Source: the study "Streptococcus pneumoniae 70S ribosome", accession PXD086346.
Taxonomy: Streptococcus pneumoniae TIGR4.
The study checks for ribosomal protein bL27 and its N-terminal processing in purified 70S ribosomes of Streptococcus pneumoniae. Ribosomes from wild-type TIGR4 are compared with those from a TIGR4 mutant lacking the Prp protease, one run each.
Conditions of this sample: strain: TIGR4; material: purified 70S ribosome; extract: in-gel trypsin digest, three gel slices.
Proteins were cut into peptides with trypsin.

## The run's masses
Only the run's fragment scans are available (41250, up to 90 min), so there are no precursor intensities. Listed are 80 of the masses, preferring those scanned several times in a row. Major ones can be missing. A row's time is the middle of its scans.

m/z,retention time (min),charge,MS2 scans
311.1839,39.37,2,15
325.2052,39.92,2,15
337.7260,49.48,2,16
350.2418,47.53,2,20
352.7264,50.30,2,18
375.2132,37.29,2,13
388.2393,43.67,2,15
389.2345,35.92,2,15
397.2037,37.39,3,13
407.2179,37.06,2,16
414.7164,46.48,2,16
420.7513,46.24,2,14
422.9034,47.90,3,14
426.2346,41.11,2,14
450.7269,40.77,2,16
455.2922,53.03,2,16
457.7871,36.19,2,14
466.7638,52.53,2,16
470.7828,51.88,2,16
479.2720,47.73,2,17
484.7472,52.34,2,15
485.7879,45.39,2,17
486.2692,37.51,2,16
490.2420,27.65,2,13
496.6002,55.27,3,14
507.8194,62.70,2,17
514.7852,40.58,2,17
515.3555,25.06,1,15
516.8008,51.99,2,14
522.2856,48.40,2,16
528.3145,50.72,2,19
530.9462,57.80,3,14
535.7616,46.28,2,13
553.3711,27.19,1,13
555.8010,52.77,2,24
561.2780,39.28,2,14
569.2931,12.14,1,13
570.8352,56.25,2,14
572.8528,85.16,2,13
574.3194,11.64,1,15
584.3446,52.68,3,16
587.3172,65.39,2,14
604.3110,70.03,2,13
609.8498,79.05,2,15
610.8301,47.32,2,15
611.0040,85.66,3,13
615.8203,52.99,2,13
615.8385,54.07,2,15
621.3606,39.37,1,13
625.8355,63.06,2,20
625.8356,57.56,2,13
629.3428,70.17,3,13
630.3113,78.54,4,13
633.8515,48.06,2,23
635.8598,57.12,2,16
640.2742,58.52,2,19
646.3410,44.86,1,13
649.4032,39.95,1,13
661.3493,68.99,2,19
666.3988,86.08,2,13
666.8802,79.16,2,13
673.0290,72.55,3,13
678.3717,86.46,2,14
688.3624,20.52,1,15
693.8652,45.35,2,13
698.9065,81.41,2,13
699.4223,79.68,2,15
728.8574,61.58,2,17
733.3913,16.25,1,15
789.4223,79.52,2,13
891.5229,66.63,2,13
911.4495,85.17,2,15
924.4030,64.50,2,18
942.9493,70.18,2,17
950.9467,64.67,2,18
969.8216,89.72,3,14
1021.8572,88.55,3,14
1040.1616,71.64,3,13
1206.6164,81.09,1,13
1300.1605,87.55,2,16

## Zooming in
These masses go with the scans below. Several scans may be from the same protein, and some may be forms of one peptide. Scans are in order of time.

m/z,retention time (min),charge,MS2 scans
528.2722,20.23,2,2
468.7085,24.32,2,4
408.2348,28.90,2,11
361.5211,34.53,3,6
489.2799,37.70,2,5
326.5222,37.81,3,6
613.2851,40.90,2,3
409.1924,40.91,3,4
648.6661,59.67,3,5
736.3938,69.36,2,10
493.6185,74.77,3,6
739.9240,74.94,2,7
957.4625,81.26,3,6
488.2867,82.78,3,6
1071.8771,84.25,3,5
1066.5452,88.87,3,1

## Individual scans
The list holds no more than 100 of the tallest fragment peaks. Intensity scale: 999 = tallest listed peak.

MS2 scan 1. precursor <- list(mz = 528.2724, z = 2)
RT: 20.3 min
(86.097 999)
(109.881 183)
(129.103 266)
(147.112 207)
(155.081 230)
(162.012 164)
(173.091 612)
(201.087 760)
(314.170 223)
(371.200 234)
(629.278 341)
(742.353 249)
Ranking:
- AEIIEESHK | confident, 99%
From: DNA-directed RNA polymerase subunit beta' (rpoC, Q97NQ8)
Explained peaks:
86.097  L/I immonium
129.103  y1-H2O
147.112  y1
173.091  a2
201.087  b2
314.170  b3
371.200  y3
629.278  y5

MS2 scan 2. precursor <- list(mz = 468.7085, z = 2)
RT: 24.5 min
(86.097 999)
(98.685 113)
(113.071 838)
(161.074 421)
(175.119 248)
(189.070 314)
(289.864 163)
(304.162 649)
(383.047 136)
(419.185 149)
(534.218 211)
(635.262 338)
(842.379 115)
Ranking:
- GMITDDER | confident, 99%
From: DNA-directed RNA polymerase subunit beta' (rpoC, Q97NQ8)
Explained peaks:
86.097  L/I immonium
161.074  a2
175.119  y1
189.070  b2
304.162  y2
419.185  y3
534.218  y4
635.262  y5

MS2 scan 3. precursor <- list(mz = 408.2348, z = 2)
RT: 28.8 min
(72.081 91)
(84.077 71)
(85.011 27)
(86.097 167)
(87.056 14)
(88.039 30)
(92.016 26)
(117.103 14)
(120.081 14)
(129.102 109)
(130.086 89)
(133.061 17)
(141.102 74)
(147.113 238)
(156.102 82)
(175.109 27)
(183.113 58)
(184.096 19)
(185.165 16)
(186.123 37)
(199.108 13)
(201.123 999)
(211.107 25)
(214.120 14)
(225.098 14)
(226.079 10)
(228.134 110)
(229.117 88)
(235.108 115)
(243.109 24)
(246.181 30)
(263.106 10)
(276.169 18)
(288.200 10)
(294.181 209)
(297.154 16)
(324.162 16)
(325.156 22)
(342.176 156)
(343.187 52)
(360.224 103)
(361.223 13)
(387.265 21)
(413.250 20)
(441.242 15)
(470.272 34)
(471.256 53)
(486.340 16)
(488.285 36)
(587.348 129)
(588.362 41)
Ranking:
- DIVQNVK | confident, 98%
From: DNA-directed RNA polymerase subunit beta' (rpoC, Q97NQ8)
Explained peaks:
72.081  V immonium
86.097  L/I immonium
87.056  N immonium
88.039  a1
129.102  y1-H2O
130.086  y1-NH3
147.113  y1
186.123  int NV-CO
201.123  a2
211.107  b2-H2O
214.120  int NV
228.134  int VQ
229.117  b2
243.109  int QN
246.181  y2
294.181  y5++
342.176  int VQN
360.224  y3
441.242  int VQNV
470.272  y4-H2O
471.256  y4-NH3
488.285  y4
587.348  y5

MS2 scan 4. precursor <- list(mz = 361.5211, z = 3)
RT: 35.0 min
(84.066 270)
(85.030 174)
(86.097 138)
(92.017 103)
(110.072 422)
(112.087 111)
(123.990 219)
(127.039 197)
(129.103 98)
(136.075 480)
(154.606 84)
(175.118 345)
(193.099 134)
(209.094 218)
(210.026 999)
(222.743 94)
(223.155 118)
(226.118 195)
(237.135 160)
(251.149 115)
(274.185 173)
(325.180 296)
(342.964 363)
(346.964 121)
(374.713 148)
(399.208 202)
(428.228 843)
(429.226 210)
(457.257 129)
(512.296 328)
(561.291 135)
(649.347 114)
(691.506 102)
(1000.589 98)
Ranking:
- NGYVHLHSR | confident, 99%
From: DNA-directed RNA polymerase subunit beta' (rpoC, Q97NQ8)
Explained peaks:
86.097  L/I immonium
110.072  H immonium
112.087  R-NH3 immonium
136.075  Y immonium
175.118  y1
325.180  y5++
374.713  y6++
399.208  y3
512.296  y4
649.347  y5

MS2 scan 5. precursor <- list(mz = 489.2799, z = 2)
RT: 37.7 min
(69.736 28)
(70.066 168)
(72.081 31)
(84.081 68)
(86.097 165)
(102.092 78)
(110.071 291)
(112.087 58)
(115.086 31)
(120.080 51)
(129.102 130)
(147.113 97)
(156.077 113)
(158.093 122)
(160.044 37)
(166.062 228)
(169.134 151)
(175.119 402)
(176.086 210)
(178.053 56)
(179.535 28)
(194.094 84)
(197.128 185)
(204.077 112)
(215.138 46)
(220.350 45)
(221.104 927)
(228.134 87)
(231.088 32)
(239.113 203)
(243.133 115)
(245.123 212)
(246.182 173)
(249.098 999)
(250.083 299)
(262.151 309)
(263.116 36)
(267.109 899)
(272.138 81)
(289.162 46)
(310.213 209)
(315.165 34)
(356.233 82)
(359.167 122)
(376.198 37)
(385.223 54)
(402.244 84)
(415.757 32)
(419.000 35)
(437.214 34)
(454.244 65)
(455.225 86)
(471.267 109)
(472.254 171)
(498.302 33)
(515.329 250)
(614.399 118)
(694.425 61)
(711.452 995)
Ranking:
- EHPVLLNR | confident, 99%
From: DNA-directed RNA polymerase subunit beta' (rpoC, Q97NQ8)
Explained peaks:
70.066  P immonium
72.081  V immonium
86.097  L/I immonium
110.071  H immonium
112.087  R-NH3 immonium
158.093  y1-NH3
169.134  int PV-CO
175.119  y1
197.128  int PV
228.134  int LN
239.113  a2
249.098  b2-H2O
267.109  b2
272.138  y2-NH3
289.162  y2
310.213  int PVL
356.233  y6++
385.223  y3-NH3
402.244  y3
498.302  y4-NH3
515.329  y4
614.399  y5
694.425  y6-NH3
711.452  y6

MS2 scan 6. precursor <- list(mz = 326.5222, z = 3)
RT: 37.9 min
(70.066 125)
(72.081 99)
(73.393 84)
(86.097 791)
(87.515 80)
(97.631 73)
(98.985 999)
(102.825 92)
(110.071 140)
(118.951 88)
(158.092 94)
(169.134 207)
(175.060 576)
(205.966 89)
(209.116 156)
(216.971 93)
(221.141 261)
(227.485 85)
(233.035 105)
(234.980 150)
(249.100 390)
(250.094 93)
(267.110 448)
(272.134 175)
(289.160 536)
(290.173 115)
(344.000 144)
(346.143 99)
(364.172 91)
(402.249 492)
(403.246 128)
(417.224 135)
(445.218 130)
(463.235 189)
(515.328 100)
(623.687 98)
The same neutral mass as scan 5, in a different charge state and at about the same time. Recurring here: that scan's b2, y2, y3 and y4.
Ranking:
- EHPVLLNR | confident, 99%
From: DNA-directed RNA polymerase subunit beta' (rpoC, Q97NQ8)
Explained peaks:
70.066  P immonium
72.081  V immonium
86.097  L/I immonium
110.071  H immonium
158.092  y1-NH3
249.100  b2-H2O
267.110  b2
272.134  y2-NH3
289.160  y2
402.249  y3
445.218  b4-H2O
463.235  b4
515.328  y4

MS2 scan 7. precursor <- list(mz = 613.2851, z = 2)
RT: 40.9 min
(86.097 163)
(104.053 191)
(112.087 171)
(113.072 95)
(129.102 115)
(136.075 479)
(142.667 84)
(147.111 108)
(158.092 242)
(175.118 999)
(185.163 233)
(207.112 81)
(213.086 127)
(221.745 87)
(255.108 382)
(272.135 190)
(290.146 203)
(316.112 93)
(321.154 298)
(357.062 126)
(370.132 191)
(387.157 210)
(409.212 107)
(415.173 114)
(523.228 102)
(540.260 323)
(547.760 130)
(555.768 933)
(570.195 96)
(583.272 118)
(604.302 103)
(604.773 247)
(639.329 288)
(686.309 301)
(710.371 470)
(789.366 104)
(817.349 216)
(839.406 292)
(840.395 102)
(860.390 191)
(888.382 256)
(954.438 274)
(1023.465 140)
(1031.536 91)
Ranking:
- DRDEAVMAYR | confident, 99%
From: DNA-directed RNA polymerase subunit beta' (rpoC, Q97NQ8)
Explained peaks:
104.053  M immonium
112.087  R-NH3 immonium
136.075  Y immonium
158.092  y1-NH3
175.118  y1
255.108  b2-NH3
272.135  b2
316.112  int DEA
321.154  y2-NH3
370.132  b3-NH3
387.157  b3
409.212  y3
523.228  y4-NH3
540.260  y4
555.768  y9++
604.773  parent-NH3++
639.329  y5
686.309  b6
710.371  y6
817.349  b7
839.406  y7
860.390  a8
888.382  b8
954.438  y8

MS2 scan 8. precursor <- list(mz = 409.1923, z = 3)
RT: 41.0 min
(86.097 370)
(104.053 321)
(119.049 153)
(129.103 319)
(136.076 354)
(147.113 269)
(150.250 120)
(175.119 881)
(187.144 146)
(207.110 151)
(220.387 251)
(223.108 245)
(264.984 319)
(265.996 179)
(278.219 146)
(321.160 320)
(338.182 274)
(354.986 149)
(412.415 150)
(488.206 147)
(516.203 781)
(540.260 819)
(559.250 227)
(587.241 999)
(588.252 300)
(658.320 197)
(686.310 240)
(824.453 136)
Same neutral mass as scan 7, at another charge and at about the same time. Recurring here: scan 7's b6, y1 and y4.
Ranking:
- DRDEAVMAYR | confident, 99%
From: DNA-directed RNA polymerase subunit beta' (rpoC, Q97NQ8)
Explained peaks:
104.053  M immonium
136.076  Y immonium
175.119  y1
338.182  y2
488.206  a4
516.203  b4
540.260  y4
559.250  a5
587.241  b5
686.310  b6

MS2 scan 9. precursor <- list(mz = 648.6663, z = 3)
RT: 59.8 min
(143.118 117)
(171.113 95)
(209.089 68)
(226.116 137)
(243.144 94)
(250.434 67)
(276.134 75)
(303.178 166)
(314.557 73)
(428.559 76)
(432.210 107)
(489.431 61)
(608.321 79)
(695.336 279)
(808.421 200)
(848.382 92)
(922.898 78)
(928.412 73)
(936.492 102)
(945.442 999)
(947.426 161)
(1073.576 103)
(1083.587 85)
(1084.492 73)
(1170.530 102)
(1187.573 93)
Ranking:
- VGIATDSLNKPWTEEQR | probable, 90%
From: DNA-directed RNA polymerase subunit beta' (rpoC, Q97NQ8)
Explained peaks:
303.178  y2
848.382  y6
928.412  y7-NH3
945.442  y7
1187.573  y9

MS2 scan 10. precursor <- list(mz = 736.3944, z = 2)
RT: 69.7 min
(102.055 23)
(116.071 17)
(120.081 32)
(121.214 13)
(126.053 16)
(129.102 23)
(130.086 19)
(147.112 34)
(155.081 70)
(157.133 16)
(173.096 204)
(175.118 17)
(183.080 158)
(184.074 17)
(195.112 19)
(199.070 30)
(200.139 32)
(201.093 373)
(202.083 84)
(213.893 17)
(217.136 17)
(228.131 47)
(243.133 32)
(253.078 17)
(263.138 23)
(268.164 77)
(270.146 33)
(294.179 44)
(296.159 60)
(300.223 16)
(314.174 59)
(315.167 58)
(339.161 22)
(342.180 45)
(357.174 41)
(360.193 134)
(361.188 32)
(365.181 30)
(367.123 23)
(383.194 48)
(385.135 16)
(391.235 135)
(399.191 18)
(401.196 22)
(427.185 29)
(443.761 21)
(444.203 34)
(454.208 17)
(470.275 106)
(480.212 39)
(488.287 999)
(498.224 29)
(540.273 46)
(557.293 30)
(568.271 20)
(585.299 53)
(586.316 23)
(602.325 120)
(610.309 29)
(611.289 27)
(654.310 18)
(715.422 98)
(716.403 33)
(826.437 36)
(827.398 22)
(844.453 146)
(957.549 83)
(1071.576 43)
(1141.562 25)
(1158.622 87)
Ranking:
- EAISNLELNPPFK | confident, 99%
From: DNA-directed RNA polymerase subunit beta' (rpoC, Q97NQ8)
Explained peaks:
102.055  a1
120.081  F immonium
129.102  y1-H2O
130.086  y1-NH3
147.112  y1
195.112  int PP
202.083  int SN
243.133  int LE
294.179  y2
296.159  b3-H2O
314.174  b3
315.167  int ISN
342.180  int PPF
357.174  int NLE
383.194  b4-H2O
391.235  y3
401.196  b4
470.275  y8-H2O++
488.287  y4
498.224  b5-NH3
585.299  y5-NH3
602.325  y5
610.309  b6-H2O
715.422  y6
826.437  y7-H2O
844.453  y7
957.549  y8
1071.576  y9
1158.622  y10

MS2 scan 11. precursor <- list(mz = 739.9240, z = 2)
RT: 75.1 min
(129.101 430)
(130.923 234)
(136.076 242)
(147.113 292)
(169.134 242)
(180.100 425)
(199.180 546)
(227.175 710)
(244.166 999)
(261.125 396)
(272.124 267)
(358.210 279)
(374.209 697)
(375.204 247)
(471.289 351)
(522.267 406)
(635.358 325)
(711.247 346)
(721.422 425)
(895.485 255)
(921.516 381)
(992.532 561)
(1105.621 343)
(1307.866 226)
Ranking:
- ILM(+15.99)LAAEHILNPK | confident, 99%
From: DNA-directed RNA polymerase subunit beta' (rpoC, Q97NQ8)
Explained peaks:
129.101  y1-H2O
147.113  y1
199.180  a2
227.175  b2
244.166  y2
261.125  int LM(+15.99)
272.124  int AAE
358.210  y3
374.209  b3
471.289  y4
721.422  y6
895.485  b8
921.516  y8
1105.621  y10

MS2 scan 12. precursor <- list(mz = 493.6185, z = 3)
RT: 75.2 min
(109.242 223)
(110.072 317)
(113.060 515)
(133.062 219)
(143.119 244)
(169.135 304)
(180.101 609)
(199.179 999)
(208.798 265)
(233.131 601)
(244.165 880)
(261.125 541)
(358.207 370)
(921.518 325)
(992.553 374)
Same neutral mass as scan 11, in a different charge state and at about the same time. Recurring here: that scan's y2, y3 and y8.
Ranking:
- ILM(+15.99)LAAEHILNPK | probable, 90%
From: DNA-directed RNA polymerase subunit beta' (rpoC, Q97NQ8)
Explained peaks:
110.072  H immonium
199.179  a2
233.131  int LM(+15.99)-CO
244.165  y2
261.125  int LM(+15.99)
358.207  y3
921.518  y8
992.553  y9

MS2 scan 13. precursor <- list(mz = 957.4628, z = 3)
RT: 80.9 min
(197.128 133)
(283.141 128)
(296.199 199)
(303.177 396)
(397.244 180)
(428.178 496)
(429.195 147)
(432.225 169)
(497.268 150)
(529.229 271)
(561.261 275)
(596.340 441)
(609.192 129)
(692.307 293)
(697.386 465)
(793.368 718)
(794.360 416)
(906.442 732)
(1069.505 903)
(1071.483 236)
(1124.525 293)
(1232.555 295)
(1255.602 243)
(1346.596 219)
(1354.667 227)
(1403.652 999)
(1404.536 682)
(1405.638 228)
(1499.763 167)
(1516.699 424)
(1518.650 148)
Ranking:
- DGKPVVTPSQDMVLGNYYLTMEEAGR | confident, 99%
From: DNA-directed RNA polymerase subunit beta' (rpoC, Q97NQ8)
Explained peaks:
197.128  int PV
283.141  b3-H2O
296.199  int PVV
303.177  y3
397.244  int PVVT
428.178  int PSQD
432.225  y4
497.268  b5
561.261  y5
596.340  b6
692.307  y6
697.386  b7
906.442  y8
1069.505  y9
1232.555  y10
1255.602  b12
1346.596  y11
1354.667  b13
1403.652  y12
1516.699  y13

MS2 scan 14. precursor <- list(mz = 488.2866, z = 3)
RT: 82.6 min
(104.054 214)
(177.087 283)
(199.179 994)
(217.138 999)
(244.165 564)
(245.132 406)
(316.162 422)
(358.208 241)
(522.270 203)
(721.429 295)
Compared with scan 11, the neutral mass is about 16.00 Da lighter. The peaks in common include scan 11's y2, y3 and y6.
Ranking:
- ILMLAAEHILNPK | probable, 90%
From: DNA-directed RNA polymerase subunit beta' (rpoC, Q97NQ8)
Explained peaks:
104.054  M immonium
199.179  a2
217.138  int LM-CO
244.165  y2
245.132  int LM
358.208  y3
721.429  y6

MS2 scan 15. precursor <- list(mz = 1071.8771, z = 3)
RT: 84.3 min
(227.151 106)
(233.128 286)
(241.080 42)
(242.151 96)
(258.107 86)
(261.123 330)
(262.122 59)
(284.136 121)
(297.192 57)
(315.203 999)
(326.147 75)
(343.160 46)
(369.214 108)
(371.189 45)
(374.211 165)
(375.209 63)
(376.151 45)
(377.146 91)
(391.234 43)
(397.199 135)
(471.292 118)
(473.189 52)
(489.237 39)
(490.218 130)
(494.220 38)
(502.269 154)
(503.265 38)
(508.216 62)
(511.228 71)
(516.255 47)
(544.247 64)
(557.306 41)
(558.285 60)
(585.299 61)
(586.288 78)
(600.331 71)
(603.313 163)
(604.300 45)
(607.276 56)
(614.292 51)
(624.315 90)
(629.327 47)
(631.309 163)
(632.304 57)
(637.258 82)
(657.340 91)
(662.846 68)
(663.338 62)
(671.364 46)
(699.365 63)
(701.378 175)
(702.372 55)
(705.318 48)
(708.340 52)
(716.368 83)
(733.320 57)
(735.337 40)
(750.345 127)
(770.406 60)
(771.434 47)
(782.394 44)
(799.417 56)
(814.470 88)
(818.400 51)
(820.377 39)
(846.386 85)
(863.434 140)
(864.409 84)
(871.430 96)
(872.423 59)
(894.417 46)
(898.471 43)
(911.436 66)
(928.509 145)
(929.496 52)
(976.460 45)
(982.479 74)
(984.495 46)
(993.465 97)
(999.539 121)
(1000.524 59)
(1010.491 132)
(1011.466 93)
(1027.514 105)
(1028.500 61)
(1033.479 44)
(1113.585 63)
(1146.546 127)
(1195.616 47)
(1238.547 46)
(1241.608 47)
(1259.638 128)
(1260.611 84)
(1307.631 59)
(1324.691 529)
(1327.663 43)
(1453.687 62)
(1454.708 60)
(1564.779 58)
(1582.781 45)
Ranking:
- ILFNDIM(+15.99)PEGLPYLQEPNNANLTEGVPAK | probable, 90%
From: DNA-directed RNA polymerase subunit beta' (rpoC, Q97NQ8)
Explained peaks:
297.192  y3-H2O
315.203  y3
326.147  int PNN
343.160  int NDI
376.151  int DIM(+15.99)
377.146  int FND
471.292  y5
502.269  int PYLQ
511.228  int PNNAN
557.306  y11++
585.299  b5-H2O
586.288  b5-NH3
600.331  y6
603.313  b5
631.309  int PYLQE
662.846  y13++
699.365  b6-NH3
701.378  y7
782.394  y15-H2O++
814.470  y8
863.434  b7
928.509  y9
999.539  y10
1113.585  y11
1146.546  b10
1241.608  b11-H2O
1259.638  b11
1324.691  y13
1564.779  y15-NH3

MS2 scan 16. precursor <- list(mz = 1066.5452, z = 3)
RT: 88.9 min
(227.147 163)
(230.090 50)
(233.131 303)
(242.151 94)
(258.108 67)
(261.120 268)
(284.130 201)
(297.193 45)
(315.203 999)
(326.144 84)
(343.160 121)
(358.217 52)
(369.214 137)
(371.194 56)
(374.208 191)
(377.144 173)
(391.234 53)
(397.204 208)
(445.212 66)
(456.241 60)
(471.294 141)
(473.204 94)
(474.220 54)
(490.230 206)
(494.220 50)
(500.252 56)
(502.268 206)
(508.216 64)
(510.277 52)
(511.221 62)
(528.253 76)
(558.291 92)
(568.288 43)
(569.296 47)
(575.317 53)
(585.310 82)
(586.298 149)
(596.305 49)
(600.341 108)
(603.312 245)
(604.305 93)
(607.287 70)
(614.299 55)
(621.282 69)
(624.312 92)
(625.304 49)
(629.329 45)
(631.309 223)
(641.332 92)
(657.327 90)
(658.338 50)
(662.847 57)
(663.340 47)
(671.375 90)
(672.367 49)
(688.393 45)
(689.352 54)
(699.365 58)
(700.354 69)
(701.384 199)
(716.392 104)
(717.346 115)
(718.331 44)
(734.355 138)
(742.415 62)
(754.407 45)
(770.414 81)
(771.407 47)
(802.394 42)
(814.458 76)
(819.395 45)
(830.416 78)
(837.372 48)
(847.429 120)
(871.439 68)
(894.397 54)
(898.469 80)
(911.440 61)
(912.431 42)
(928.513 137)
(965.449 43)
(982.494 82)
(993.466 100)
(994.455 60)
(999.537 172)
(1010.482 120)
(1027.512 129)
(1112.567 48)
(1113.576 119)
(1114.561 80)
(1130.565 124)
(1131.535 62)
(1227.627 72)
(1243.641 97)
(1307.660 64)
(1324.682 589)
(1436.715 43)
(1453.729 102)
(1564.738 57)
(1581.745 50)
Compared with scan 15, the neutral mass is about 16.00 Da lighter. Recurring here: scan 15's y6, y7, y8, y9, y10, y11, y13 and y13++. Shifted by that mass: scan 15's b7 to 847.429, b10 to 1130.565, b11 to 1243.641.
Ranking:
- ILFNDIMPEGLPYLQEPNNANLTEGVPAK | confident, 99%
From: DNA-directed RNA polymerase subunit beta' (rpoC, Q97NQ8)
Explained peaks:
297.193  y3-H2O
315.203  y3
326.144  int PNN
343.160  int NDI
371.194  int LQE
374.208  int LPY
377.144  int FND
456.241  y9-NH3++
471.294  y5
490.230  int LFND
502.268  int PYLQ
575.317  a5
585.310  b5-H2O
586.298  b5-NH3
600.341  y6
603.312  b5
624.312  int PNNANL
631.309  int PYLQE
657.327  int PEGLPY
662.847  y13++
699.365  b6-NH3
701.384  y7
716.392  b6
814.458  y8
830.416  b7-NH3
847.429  b7
928.513  y9
999.537  y10
1112.567  b10-H2O
1113.576  y11
1130.565  b10
1227.627  y12
1243.641  b11
1307.660  y13-NH3
1324.682  y13
1436.715  y14-NH3
1453.729  y14
1564.738  y15-NH3

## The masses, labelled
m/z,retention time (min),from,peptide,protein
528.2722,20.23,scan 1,AEIIEESHK,rpoC
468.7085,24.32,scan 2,GMITDDER,rpoC
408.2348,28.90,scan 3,DIVQNVK,rpoC
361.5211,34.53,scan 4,NGYVHLHSR,rpoC
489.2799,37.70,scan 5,EHPVLLNR,rpoC
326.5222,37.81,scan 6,EHPVLLNR,rpoC
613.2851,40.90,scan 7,DRDEAVMAYR,rpoC
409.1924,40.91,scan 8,DRDEAVMAYR,rpoC
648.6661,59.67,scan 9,VGIATDSLNKPWTEEQR,rpoC
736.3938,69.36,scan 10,EAISNLELNPPFK,rpoC
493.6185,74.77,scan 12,ILM(+15.99)LAAEHILNPK,rpoC
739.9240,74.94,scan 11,ILM(+15.99)LAAEHILNPK,rpoC
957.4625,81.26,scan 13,DGKPVVTPSQDMVLGNYYLTMEEAGR,rpoC
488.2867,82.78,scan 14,ILMLAAEHILNPK,rpoC
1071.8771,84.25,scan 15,ILFNDIM(+15.99)PEGLPYLQEPNNANLTEGVPAK,rpoC
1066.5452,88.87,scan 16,ILFNDIMPEGLPYLQEPNNANLTEGVPAK,rpoC

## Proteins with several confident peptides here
- Scans 1, 2, 3, 4, 5, 6, 7, 8, 9, 10, 11, 12, 13, 14, 15 and 16: 11 peptides of DNA-directed RNA polymerase subunit beta' (rpoC, Q97NQ8). These scans cover residues 379-385, 408-415, 472-510, 519-554, 565-593, 604-616, 670-678 and 690-697 of its 1225 residues.